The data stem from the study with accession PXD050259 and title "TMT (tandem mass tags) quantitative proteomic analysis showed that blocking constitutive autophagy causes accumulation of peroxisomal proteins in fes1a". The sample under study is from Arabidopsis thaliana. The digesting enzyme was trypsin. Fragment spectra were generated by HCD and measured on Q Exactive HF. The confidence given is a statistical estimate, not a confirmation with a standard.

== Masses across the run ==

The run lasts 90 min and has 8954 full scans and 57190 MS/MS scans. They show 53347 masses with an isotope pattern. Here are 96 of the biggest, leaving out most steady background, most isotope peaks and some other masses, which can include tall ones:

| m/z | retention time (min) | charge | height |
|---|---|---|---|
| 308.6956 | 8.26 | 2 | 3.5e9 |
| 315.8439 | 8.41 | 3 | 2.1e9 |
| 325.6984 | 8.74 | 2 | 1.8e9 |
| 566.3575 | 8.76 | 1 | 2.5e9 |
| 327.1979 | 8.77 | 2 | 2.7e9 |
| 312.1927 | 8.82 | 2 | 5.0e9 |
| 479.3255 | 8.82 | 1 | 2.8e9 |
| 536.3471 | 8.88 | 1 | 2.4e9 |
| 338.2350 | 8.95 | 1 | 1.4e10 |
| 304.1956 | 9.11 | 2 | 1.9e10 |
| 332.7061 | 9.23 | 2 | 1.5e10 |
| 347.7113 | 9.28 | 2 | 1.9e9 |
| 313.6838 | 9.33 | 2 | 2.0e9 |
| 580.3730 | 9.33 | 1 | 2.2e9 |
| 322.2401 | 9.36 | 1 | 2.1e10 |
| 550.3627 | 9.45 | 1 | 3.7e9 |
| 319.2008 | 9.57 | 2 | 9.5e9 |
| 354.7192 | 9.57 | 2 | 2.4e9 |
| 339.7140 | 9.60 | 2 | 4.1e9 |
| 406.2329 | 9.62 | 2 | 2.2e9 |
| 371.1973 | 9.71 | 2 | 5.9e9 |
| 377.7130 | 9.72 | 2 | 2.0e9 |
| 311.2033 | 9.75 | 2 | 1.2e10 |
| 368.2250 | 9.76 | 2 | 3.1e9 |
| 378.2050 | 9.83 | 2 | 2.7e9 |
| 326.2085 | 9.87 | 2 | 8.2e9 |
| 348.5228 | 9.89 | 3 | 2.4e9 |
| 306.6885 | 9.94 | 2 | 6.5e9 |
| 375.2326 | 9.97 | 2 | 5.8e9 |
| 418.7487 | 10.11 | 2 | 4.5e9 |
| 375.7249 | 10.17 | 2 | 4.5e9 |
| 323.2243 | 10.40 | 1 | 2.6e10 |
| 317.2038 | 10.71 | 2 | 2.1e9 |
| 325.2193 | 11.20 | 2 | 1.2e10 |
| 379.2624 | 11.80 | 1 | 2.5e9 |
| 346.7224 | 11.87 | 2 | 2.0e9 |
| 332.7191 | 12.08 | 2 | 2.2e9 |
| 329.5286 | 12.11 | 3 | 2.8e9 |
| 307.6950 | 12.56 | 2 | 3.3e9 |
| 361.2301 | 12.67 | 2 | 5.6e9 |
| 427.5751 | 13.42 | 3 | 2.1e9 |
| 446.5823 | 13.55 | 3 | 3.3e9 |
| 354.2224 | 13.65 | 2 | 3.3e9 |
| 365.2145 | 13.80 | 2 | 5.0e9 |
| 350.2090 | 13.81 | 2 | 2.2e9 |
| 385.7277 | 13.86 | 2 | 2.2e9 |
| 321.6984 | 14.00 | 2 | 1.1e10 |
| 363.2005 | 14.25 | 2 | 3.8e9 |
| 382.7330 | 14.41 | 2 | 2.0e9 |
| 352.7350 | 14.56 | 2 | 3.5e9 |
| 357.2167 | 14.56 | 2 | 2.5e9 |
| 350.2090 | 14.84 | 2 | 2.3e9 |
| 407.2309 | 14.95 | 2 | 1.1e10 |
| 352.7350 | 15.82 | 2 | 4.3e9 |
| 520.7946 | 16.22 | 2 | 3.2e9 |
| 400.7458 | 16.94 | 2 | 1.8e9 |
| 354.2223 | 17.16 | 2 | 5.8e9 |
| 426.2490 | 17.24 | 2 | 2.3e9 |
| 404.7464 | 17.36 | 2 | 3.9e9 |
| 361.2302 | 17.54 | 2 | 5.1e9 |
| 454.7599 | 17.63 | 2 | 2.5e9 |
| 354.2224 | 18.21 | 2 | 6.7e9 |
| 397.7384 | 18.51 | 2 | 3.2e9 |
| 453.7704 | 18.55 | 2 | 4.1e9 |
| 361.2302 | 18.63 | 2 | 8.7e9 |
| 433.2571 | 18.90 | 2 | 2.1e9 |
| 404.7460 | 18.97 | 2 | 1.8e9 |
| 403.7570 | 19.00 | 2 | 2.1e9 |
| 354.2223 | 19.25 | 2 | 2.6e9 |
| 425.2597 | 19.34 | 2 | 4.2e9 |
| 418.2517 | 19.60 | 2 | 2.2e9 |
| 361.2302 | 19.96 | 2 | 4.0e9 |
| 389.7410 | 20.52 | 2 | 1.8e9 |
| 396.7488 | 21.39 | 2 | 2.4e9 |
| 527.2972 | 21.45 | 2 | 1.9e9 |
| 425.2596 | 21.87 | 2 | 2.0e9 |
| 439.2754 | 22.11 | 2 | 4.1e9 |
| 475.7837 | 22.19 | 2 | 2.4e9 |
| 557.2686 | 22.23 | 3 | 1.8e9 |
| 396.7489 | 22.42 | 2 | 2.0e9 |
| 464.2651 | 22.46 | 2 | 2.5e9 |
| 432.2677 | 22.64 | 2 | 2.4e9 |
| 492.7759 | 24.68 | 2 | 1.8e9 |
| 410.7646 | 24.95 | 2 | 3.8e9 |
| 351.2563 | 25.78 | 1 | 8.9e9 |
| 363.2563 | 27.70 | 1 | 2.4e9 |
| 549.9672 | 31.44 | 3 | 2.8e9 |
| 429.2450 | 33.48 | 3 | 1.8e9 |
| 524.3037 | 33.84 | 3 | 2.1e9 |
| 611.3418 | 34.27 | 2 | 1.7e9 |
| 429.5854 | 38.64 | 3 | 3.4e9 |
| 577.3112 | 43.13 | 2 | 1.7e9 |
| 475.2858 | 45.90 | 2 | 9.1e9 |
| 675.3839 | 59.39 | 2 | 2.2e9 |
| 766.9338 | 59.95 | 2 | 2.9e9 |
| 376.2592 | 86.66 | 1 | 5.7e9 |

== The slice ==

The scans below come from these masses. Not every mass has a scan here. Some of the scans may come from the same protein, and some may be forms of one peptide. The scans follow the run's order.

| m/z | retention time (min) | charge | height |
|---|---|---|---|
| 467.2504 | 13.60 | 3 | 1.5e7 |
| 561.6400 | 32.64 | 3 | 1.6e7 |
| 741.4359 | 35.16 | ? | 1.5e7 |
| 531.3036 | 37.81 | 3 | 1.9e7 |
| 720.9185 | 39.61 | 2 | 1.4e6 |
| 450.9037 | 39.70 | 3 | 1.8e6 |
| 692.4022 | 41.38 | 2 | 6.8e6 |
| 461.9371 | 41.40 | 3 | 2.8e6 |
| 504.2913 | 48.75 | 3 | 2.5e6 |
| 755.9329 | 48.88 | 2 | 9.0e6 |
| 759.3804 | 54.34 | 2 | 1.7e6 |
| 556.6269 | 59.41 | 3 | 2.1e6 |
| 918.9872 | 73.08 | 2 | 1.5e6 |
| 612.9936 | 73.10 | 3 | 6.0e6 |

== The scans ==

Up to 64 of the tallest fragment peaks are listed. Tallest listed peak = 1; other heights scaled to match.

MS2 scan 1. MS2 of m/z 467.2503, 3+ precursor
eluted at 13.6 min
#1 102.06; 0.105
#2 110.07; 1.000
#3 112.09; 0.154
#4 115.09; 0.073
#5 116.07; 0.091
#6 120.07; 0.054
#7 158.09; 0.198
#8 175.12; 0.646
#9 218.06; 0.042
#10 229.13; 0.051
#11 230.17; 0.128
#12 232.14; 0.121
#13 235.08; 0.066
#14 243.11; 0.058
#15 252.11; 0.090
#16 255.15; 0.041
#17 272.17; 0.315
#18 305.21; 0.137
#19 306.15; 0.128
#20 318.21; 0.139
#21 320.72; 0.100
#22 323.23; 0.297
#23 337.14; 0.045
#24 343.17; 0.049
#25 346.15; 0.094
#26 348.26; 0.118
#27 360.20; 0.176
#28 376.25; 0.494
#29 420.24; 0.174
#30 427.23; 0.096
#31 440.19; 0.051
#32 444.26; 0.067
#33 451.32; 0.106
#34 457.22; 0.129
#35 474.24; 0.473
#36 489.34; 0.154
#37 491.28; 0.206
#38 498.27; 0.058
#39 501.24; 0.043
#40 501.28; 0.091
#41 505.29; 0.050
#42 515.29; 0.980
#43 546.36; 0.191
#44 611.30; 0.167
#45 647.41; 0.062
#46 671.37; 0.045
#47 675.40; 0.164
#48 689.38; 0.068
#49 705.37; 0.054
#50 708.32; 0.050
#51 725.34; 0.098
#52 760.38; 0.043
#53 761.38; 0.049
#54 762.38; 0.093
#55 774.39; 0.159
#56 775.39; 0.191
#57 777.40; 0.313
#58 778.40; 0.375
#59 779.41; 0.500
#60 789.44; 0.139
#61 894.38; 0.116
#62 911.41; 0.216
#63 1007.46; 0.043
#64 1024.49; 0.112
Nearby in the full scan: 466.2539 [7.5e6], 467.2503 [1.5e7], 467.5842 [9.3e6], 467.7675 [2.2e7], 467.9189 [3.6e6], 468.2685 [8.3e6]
Peak labels:
- 175.12: y1 +R
- 232.14: y2 +G
- 360.20: y3 +Q
- 474.24: y4 +N
- 611.30: y5 +H
- 306.15: y5(2+)
- 725.34: y6 +N
- 911.41: y8 +GE
- 1024.49: y9 +I
- 376.25: b1 +(tmtpro)-A
- 489.34: b2 +I
- 546.36: b3 +G
- 675.40: b4 +E
- 789.44: b5 +N
- 158.09: y1-17
- 343.17: y3-17
- 457.22: y4-17
- 708.32: y6-17
- 894.38: y8-17
- 1007.46: y9-17
- 348.26: a1
- 647.41: a4
- 243.11: NQ internal
- 252.11: NH internal
- 102.06: imm E
- 110.07: imm H
- 112.09: imm R-17
- 305.21: whole tag
Rank 1: (tmtpro)-AIGENHNQGR (prob. 0.99)
Source protein: Transmembrane/coiled-coil protein (DUF726) (At4g36210, B3H797)

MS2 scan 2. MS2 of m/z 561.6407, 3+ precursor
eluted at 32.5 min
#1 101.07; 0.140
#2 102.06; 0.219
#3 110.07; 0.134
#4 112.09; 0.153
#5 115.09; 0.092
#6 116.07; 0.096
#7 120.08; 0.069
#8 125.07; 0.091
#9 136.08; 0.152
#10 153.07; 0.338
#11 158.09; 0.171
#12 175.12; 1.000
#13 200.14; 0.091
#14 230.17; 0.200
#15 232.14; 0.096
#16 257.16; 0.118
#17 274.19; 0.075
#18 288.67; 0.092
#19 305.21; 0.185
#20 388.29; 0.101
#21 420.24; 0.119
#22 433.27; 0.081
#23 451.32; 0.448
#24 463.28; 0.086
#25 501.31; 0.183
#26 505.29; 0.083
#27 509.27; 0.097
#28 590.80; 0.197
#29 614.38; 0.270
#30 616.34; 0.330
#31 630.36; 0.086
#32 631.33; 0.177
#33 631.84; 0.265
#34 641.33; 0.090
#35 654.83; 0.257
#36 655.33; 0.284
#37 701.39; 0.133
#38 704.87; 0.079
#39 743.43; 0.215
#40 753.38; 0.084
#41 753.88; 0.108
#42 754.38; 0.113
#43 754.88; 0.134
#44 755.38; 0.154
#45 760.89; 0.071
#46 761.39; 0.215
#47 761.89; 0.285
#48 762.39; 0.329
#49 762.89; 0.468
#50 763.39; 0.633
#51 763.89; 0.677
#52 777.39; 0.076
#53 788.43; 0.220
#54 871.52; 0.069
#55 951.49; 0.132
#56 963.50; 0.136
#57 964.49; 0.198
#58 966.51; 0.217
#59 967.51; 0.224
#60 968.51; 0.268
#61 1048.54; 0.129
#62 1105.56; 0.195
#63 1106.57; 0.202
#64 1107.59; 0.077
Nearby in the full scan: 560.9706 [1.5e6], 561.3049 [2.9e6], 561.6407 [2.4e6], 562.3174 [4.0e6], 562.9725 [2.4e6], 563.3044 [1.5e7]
Peak labels:
- 175.12: y1 +R
- 274.19: y2 +V
- 501.31: y4 +QV
- 630.36: y5 +E
- 701.39: y6 +A
- 788.43: y7 +S
- 951.49: y8 +Y
- 1048.54: y9 +P
- 1105.56: y10 +G
- 631.33: y11(2+) +R
- 420.24: b1 +(tmtpro)-D
- 288.67: b2(2+) +R
- 590.80: b8(2+)
- 654.83: b9(2+) +Q
- 158.09: y1-17
- 257.16: y2-17
- 616.34: b3-17
- 101.07: imm Q
- 102.06: imm E
- 112.09: imm R-17
- 136.08: imm Y
- 305.21: whole tag
- 631.84: y11(2+) M+1
- 655.33: b9(2+) M+1
- 1106.57: y10 M+1
Rank 1: (tmtpro)-DRGPYSAEQVVR as its M+2 isotope (prob. 0.99)
Source protein: Aluminum induced protein with YGL and LRDR motifs (At3g22850, Q9LIL3)

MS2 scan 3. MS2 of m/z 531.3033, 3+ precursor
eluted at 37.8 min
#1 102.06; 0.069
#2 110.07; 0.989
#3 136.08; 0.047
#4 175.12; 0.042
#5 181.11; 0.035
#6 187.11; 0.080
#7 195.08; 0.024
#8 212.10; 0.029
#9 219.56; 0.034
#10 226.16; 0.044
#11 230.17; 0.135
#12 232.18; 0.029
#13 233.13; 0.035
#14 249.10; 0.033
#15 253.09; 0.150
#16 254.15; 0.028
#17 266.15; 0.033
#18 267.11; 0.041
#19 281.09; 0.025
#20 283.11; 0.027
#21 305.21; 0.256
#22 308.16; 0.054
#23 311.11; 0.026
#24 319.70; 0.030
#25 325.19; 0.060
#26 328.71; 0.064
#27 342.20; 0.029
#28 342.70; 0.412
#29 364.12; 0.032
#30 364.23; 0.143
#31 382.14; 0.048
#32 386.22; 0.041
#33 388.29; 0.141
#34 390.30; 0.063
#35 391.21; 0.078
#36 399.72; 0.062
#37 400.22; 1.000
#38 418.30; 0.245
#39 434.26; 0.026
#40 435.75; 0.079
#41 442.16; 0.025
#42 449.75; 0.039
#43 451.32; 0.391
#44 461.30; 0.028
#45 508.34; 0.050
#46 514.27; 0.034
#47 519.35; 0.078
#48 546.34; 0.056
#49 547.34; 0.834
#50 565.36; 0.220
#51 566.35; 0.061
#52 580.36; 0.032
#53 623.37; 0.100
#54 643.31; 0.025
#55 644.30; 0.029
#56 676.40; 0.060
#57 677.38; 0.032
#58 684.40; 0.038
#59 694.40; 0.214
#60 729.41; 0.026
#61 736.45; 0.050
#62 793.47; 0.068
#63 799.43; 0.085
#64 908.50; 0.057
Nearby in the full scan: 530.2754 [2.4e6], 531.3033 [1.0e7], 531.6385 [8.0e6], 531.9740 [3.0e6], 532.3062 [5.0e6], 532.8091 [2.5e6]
Peak labels:
- 451.32: y1 +K(tmtpro)
- 565.36: y2 +N
- 694.40: y3 +E
- 793.47: y4 +V
- 908.50: y5 +D
- 418.30: b1 +(tmtpro)-L
- 547.34: b2 +E
- 684.40: b3 +H
- 342.70: b3(2+)
- 799.43: b4 +D
- 400.22: b4(2+)
- 449.75: b5(2+) +V
- 514.27: b6(2+) +E
- 676.40: y3-18
- 677.38: y3-17
- 391.21: b4-18(2+)
- 390.30: a1
- 519.35: a2
- 249.10: EH-18 internal
- 253.09: HD internal
- 267.11: EH internal
- 364.12: EHD-18 internal
- 382.14: EHD internal
- 102.06: imm E
- 110.07: imm H
- 305.21: whole tag
Rank 1: (tmtpro)-LEHDVENK(tmtpro) (prob. 0.99)
Source protein: Protein STABILIZED1 (STA1, Q9ZT71)

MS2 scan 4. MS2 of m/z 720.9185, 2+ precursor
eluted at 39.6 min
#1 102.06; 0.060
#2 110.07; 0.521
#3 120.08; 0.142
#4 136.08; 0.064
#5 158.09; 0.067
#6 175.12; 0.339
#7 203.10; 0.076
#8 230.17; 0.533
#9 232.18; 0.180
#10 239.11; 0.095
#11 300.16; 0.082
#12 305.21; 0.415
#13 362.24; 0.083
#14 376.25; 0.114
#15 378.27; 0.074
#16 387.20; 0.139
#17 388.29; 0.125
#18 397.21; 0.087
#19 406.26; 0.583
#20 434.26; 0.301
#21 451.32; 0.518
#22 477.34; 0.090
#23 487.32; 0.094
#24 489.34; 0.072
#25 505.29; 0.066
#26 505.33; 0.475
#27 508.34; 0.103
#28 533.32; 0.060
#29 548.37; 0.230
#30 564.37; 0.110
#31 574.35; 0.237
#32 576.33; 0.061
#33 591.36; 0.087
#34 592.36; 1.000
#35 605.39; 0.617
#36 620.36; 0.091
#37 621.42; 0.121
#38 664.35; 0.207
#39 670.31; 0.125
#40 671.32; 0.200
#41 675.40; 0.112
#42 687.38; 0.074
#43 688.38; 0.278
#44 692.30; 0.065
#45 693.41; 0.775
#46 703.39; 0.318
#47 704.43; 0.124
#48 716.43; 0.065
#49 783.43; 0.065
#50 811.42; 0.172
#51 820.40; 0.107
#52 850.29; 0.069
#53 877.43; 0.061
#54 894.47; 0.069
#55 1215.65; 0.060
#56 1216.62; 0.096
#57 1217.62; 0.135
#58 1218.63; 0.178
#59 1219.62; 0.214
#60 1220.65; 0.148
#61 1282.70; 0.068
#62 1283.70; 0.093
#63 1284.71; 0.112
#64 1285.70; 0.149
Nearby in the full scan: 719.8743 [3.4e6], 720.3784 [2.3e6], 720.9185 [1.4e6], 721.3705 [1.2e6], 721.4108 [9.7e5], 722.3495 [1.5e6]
Peak labels:
- 451.32: y1 +K(tmtpro)
- 621.42: y3 +GL
- 434.26: b1 +(tmtpro)-E
- 505.29: b2 +A
- 576.33: b3 +A
- 820.40: b5 +ED
- 406.26: a1
- 102.06: imm E
- 305.21: whole tag
Rank 1: (tmtpro)-EAAEDGLK(tmtpro) (prob. 0.75); alternatively none of these (prob. 0.25)
Source protein: Filament-like plant protein 3 (FPP3, Q9MA92), if the peptide is right

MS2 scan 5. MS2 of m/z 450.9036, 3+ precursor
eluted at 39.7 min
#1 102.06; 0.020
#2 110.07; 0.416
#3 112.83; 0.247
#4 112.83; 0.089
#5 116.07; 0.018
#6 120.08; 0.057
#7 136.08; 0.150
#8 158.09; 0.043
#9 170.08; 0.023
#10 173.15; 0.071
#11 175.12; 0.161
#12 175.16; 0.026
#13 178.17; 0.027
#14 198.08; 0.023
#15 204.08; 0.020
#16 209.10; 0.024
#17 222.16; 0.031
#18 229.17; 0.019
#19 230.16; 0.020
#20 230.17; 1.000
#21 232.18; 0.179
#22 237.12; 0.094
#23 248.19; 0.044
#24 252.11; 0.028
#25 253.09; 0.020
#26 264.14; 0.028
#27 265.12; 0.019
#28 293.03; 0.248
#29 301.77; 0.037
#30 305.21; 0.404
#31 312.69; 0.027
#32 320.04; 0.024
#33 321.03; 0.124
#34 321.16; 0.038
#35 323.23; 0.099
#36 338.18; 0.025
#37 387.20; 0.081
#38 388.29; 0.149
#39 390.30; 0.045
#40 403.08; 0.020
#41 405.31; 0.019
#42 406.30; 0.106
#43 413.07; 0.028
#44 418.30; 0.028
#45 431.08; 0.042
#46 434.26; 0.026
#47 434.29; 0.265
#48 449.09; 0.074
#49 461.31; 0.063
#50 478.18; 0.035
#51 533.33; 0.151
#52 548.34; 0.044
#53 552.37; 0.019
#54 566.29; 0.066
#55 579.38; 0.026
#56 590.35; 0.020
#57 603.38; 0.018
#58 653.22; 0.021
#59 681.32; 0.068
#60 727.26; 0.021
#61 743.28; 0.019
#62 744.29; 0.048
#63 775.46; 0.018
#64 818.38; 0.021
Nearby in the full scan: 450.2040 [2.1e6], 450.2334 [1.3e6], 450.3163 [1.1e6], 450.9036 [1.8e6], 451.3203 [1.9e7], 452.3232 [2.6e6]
Peak labels:
- 175.12: y1 +R
- 338.18: y2 +Y
- 566.29: y4 +DL
- 681.32: y5 +D
- 818.38: y6 +H
- 418.30: b1 +(tmtpro)-L
- 533.33: b2 +D
- 158.09: y1-17
- 321.16: y2-17
- 390.30: a1
- 110.07: imm H
- 136.08: imm Y
- 305.21: whole tag
Rank 1: (tmtpro)-LDHDDLYR (prob. 0.99)
Source protein: BTB/POZ domain-containing protein At1g67900 (At1g67900, Q9C9V6)

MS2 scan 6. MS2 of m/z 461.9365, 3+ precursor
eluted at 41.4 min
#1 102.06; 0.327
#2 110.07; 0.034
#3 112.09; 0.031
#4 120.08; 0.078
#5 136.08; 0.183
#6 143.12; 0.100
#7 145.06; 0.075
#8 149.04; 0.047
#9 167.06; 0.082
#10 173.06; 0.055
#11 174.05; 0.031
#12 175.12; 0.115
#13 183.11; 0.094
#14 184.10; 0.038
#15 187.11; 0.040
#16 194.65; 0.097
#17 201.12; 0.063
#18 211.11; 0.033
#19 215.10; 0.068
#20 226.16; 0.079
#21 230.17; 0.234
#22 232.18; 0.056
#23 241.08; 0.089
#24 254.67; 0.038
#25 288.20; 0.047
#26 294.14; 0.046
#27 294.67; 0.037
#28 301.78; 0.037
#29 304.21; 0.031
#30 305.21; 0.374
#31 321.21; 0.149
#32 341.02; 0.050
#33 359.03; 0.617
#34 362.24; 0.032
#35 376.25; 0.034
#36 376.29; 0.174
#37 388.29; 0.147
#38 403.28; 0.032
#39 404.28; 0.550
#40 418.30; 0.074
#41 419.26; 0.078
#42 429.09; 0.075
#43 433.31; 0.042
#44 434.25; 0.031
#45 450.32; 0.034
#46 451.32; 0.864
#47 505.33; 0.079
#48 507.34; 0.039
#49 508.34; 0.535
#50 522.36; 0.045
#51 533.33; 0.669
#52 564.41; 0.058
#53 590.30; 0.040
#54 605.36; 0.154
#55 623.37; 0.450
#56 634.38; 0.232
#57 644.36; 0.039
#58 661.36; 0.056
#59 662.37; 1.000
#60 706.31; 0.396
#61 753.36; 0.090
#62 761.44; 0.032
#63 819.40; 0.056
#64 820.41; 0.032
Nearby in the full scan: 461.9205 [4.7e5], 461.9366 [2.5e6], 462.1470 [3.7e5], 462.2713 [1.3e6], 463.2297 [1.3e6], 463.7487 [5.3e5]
Peak labels:
- 451.32: y1 +K(tmtpro)
- 226.16: y1(2+)
- 508.34: y2 +G
- 254.67: y2(2+)
- 623.37: y3 +D
- 404.28: b1 +(tmtpro)-V
- 533.33: b2 +E
- 662.37: b3 +E
- 761.44: b4 +V
- 433.31: y1-18
- 605.36: y3-18
- 644.36: b3-18
- 376.29: a1
- 505.33: a2
- 634.38: a3
- 145.06: DG-28 internal
- 173.06: DG internal
- 187.11: VD-28 internal
- 215.10: VD internal
- 102.06: imm E
- 305.21: whole tag
Rank 1: (tmtpro)-VEEVDGK(tmtpro) (prob. 0.95)
Source protein: Protein STABILIZED1 (STA1, Q9ZT71)

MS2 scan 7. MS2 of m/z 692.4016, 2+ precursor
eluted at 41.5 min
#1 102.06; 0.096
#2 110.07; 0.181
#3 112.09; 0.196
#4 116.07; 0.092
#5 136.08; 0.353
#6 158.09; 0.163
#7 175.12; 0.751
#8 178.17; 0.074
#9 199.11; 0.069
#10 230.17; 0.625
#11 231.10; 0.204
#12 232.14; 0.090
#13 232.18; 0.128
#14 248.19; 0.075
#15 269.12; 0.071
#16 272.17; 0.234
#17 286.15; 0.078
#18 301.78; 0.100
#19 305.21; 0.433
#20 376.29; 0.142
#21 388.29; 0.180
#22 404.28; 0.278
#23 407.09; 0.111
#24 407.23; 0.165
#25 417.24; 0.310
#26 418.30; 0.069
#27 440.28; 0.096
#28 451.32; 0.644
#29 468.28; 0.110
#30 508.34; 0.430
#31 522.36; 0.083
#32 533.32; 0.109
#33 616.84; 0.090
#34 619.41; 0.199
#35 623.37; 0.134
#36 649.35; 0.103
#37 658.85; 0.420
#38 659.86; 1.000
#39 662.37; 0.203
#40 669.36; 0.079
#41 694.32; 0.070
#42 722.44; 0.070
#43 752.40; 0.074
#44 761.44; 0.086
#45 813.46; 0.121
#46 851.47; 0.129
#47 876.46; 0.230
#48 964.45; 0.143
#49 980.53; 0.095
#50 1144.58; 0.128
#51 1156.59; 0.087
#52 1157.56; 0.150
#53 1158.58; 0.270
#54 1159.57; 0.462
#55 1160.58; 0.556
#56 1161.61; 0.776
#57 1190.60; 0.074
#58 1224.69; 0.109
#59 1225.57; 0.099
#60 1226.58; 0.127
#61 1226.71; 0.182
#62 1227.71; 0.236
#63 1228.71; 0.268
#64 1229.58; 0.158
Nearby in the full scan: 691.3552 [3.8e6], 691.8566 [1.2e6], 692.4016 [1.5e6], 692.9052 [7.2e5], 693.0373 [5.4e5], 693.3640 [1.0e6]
The same neutral mass as scan 6, at another charge and at about the same time. Recurring here: that scan's b1, b2, b3, b4, y1, y2 and y3.
Peak labels:
- 451.32: y1 +K(tmtpro)
- 508.34: y2 +G
- 623.37: y3 +D
- 722.44: y4 +V
- 851.47: y5 +E
- 404.28: b1 +(tmtpro)-V
- 533.32: b2 +E
- 662.37: b3 +E
- 761.44: b4 +V
- 876.46: b5 +D
- 376.29: a1
- 102.06: imm E
- 305.21: whole tag
Rank 1: (tmtpro)-VEEVDGK(tmtpro) (prob. 0.99)
Source protein: Protein STABILIZED1 (STA1, Q9ZT71)

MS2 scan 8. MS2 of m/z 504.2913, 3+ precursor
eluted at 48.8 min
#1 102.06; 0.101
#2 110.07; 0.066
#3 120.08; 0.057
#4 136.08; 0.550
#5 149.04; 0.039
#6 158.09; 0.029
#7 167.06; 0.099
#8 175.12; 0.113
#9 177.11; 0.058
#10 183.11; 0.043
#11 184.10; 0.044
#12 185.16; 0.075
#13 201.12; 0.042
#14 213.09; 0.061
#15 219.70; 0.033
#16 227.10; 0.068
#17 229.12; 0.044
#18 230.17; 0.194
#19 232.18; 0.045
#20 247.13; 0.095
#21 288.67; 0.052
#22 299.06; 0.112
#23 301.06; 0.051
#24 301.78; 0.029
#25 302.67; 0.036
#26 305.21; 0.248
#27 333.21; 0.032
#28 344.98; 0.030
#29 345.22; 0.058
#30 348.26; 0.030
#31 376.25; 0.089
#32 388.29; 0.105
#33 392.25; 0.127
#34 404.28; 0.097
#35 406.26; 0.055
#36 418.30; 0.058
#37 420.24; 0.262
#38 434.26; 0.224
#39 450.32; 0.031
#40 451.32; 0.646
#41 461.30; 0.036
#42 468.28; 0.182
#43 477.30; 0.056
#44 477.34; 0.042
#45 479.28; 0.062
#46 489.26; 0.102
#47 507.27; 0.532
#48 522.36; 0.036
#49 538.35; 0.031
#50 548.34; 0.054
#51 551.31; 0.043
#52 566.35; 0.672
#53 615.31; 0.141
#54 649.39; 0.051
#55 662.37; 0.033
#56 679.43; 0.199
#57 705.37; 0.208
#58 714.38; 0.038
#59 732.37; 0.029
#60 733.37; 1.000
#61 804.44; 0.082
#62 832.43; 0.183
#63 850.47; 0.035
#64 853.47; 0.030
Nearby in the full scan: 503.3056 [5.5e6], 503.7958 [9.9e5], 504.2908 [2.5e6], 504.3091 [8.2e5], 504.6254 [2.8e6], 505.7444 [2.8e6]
Peak labels:
- 451.32: y1 +K(tmtpro)
- 566.35: y2 +D
- 679.43: y3 +L
- 420.24: b1 +(tmtpro)-D
- 507.27: b2 +S
- 733.37: b4 +PE
- 832.43: b5 +V
- 548.34: y2-18
- 489.26: b2-18
- 392.25: a1
- 479.28: a2
- 705.37: a4
- 804.44: a5
- 201.12: EV-28 internal
- 227.10: PE internal
- 229.12: EV internal
- 102.06: imm E
- 305.21: whole tag
Rank 1: (tmtpro)-DSPEVLDK(tmtpro) (prob. 0.99)
Source protein: Probable pectin methyltransferase QUA3 (QUA3, Q93W95)

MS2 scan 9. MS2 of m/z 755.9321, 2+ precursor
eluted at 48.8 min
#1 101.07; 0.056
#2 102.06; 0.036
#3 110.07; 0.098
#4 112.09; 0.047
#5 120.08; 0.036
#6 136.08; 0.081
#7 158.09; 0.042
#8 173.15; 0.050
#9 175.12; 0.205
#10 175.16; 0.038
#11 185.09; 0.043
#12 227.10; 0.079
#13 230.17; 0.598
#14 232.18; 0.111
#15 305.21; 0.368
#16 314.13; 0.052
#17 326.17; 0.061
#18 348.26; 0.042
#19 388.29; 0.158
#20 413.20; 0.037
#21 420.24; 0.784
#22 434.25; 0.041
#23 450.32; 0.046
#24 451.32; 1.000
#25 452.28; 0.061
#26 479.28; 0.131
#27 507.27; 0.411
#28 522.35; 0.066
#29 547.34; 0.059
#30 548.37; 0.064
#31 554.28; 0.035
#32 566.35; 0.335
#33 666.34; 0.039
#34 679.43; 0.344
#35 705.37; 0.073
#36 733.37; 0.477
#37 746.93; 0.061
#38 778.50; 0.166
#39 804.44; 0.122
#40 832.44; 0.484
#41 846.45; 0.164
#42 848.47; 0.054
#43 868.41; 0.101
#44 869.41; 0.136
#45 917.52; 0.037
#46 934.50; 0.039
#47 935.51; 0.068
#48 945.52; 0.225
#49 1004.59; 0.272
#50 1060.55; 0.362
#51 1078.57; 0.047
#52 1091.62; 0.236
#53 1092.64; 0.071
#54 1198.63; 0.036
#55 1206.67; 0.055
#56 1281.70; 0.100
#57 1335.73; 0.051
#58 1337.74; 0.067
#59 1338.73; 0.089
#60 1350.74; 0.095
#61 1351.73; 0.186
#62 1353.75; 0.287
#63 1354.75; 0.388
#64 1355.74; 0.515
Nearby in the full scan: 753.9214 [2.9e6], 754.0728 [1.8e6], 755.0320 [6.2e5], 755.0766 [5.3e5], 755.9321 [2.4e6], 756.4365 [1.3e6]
The same neutral mass as scan 8, in a different charge state and at about the same time. Shared peaks include scan 8's b1, b2, b4, b5, y1, y2 and y3.
Peak labels:
- 451.32: y1 +K(tmtpro)
- 566.35: y2 +D
- 679.43: y3 +L
- 778.50: y4 +V
- 1004.59: y6 +PE
- 1091.62: y7 +S
- 420.24: b1 +(tmtpro)-D
- 507.27: b2 +S
- 733.37: b4 +PE
- 832.44: b5 +V
- 945.52: b6 +L
- 1060.55: b7 +D
- 479.28: a2
- 705.37: a4
- 804.44: a5
- 917.52: a6
- 746.93: parent-18(2+)
- 185.09: SP internal
- 227.10: PE internal
- 314.13: SPE internal
- 326.17: PEV internal
- 413.20: SPEV internal
- 554.28: PEVLD internal
- 102.06: imm E
- 305.21: whole tag
Rank 1: (tmtpro)-DSPEVLDK(tmtpro) (prob. 0.99)
Source protein: Probable pectin methyltransferase QUA3 (QUA3, Q93W95)

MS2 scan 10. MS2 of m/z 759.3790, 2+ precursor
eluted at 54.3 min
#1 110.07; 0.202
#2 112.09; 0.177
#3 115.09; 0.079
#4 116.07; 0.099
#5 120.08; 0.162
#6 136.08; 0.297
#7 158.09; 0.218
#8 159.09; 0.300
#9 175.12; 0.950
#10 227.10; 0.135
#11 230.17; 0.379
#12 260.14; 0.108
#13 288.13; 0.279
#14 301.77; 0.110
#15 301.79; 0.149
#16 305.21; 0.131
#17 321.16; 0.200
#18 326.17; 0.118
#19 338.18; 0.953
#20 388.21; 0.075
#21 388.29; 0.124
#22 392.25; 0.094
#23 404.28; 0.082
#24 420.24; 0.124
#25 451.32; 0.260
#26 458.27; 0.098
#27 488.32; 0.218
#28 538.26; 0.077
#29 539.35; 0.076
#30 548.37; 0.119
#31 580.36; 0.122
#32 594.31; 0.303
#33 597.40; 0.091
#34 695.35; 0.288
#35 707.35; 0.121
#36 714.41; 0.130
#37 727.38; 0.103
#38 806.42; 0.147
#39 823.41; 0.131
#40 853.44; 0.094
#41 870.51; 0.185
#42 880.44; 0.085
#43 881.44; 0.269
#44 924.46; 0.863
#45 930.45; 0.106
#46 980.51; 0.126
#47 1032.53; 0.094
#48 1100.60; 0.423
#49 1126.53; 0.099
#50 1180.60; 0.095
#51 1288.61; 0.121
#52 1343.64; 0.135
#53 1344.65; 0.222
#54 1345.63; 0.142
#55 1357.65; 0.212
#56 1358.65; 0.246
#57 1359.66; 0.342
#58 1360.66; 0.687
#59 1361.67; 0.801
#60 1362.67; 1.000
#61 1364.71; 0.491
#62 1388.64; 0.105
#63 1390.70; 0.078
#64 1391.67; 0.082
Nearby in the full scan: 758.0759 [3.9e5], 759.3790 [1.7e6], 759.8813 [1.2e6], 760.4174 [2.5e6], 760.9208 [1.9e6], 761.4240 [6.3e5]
Peak labels:
- 175.12: y1 +R
- 338.18: y2 +Y
- 538.26: y4 +AE
- 823.41: y6 +WV
- 924.46: y7 +T
- 1126.53: y9 +SD
- 392.25: b1 +(tmtpro)-S
- 594.31: b3 +SD
- 695.35: b4 +T
- 881.44: b5 +W
- 980.51: b6 +V
- 1180.60: b8 +AE
- 1343.64: b9 +Y
- 158.09: y1-17
- 321.16: y2-17
- 853.44: a5
- 112.09: imm R-17
- 136.08: imm Y
- 159.09: imm W
- 305.21: whole tag
Rank 1: (tmtpro)-SSDTWVAEYR (prob. 0.99)
Source protein: Protein TIC 55, chloroplastic (TIC55, Q9SK50)

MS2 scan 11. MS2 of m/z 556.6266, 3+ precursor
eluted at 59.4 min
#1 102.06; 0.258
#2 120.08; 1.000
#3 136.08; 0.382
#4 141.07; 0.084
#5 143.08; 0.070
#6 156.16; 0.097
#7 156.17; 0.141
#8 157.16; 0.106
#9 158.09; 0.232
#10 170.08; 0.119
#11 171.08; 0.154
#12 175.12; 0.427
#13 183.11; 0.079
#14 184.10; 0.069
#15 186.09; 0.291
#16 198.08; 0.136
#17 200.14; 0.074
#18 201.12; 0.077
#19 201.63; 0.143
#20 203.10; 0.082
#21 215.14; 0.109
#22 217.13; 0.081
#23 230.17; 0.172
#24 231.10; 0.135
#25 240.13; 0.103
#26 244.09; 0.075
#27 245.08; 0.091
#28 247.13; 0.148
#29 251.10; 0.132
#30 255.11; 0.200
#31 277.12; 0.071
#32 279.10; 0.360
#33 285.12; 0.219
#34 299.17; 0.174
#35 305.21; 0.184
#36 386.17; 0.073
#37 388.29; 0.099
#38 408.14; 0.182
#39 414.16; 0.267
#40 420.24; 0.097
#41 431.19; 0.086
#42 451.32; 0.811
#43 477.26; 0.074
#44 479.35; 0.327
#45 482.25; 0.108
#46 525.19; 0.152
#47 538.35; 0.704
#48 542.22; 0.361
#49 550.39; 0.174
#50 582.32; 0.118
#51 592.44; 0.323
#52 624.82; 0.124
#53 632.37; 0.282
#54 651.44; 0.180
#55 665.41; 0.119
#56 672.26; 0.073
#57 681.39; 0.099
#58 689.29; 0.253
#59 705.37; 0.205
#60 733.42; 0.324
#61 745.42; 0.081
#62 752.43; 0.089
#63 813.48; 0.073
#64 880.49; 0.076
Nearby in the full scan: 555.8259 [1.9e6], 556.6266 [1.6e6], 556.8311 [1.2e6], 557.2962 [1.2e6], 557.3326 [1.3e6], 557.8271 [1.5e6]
Peak labels:
- 175.12: y1 +R
- 201.63: y3(2+) +AR
- 482.25: y8(2+)
- 624.82: y11(2+) +GLD
- 420.24: b1 +(tmtpro)-N(deam)
- 477.26: b2 +G
- 705.37: b4 +LD
- 158.09: y1-17
- 102.06: imm E
- 120.08: imm F
- 305.21: whole tag
Rank 1: (tmtpro)-N(deam)GLDVFEADARR (prob. 0.35); alternatively none of these (prob. 0.65)
Source protein: Probable pectin methyltransferase QUA3 (QUA3, Q93W95), if the peptide is right

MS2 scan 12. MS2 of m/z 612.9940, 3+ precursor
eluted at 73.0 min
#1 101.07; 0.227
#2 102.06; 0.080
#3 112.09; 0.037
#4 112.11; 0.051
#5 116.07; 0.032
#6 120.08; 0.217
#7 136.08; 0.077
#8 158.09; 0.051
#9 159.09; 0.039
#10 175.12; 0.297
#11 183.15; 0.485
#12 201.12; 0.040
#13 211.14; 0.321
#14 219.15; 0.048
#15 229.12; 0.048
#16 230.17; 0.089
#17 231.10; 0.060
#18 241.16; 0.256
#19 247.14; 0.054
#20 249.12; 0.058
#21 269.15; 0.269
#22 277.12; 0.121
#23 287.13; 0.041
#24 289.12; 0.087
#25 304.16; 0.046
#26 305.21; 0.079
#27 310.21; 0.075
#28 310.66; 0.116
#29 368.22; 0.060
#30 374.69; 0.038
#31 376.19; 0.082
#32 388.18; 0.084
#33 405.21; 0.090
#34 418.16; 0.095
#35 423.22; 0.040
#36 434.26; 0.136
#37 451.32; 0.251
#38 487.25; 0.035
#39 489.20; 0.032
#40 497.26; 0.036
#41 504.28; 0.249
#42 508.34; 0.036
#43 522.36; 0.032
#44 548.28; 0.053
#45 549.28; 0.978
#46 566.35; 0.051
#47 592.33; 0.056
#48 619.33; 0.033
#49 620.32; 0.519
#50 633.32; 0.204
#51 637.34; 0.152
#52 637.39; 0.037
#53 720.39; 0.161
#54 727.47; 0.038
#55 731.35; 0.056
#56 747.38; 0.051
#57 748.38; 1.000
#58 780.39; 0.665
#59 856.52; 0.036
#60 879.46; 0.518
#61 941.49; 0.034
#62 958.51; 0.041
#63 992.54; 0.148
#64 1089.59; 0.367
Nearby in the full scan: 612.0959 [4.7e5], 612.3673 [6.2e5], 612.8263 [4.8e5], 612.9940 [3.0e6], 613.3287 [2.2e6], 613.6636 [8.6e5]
Peak labels:
- 175.12: y1 +R
- 304.16: y2 +E
- 405.21: y3 +T
- 504.28: y4 +V
- 633.32: y5 +E
- 780.39: y6 +F
- 879.46: y7 +V
- 992.54: y8 +L
- 1089.59: y9 +P
- 434.26: b1 +(tmtpro)-E
- 549.28: b2 +D
- 620.32: b3 +A
- 748.38: b4 +Q
- 958.51: b6 +PL
- 158.09: y1-17
- 287.13: y2-17
- 388.18: y3-17
- 487.25: y4-17
- 731.35: b4-17
- 941.49: b6-17
- 592.33: a3
- 720.39: a4
- 183.15: PL-28 internal
- 201.12: VT internal
- 211.14: PL internal
- 219.15: VF-28 internal
- 229.12: EV internal
- 231.10: TE internal
- 247.14: VF internal
- 249.12: FE-28 internal
- 277.12: FE internal
- 310.21: PLV internal
- 376.19: VFE internal
- 101.07: imm Q
- 102.06: imm E
- 112.09: imm R-17
- 120.08: imm F
- 305.21: whole tag
Rank 1: (tmtpro)-EDAQPLVFEVTER (prob. 0.99)
Source protein: Protein TIC 55, chloroplastic (TIC55, Q9SK50)

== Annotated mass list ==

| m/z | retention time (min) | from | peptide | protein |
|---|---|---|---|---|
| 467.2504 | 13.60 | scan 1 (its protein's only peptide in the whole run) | (tmtpro)-AIGENHNQGR | Transmembrane/coiled-coil protein (DUF726) (B3H797) (rests on one peptide) |
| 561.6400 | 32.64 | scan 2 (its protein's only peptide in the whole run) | (tmtpro)-DRGPYSAEQVVR as its M+2 isotope | Aluminum induced protein with YGL and LRDR motifs (Q9LIL3) (rests on one peptide) |
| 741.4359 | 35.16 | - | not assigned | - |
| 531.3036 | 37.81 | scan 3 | (tmtpro)-LEHDVENK(tmtpro) | STA1 |
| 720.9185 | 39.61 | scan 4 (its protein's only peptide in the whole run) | (tmtpro)-EAAEDGLK(tmtpro) (uncertain) | FPP3, if the peptide is right (rests on one peptide) |
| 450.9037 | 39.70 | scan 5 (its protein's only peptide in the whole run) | (tmtpro)-LDHDDLYR | At1g67900 (rests on one peptide) |
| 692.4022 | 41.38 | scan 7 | (tmtpro)-VEEVDGK(tmtpro) | STA1 |
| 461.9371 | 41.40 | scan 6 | (tmtpro)-VEEVDGK(tmtpro) | STA1 |
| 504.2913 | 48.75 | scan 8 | (tmtpro)-DSPEVLDK(tmtpro) | QUA3 |
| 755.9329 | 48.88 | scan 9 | (tmtpro)-DSPEVLDK(tmtpro) | QUA3 |
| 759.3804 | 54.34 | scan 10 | (tmtpro)-SSDTWVAEYR | TIC55 |
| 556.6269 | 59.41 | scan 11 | (tmtpro)-N(deam)GLDVFEADARR (only a guess) | QUA3, if the peptide is right |
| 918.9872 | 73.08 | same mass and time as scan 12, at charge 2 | (tmtpro)-EDAQPLVFEVTER | TIC55 |
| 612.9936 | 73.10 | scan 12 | (tmtpro)-EDAQPLVFEVTER | TIC55 |

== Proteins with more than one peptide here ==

- Scans 3, 6 and 7: 2 peptides of Protein STABILIZED1 (STA1, Q9ZT71). These scans cover residues 396-402 and 460-467 of its 1029 residues.
- Scans 10 and 12: 2 peptides of Protein TIC 55, chloroplastic (TIC55, Q9SK50). These scans cover residues 257-269 and 390-399 of its 539 residues.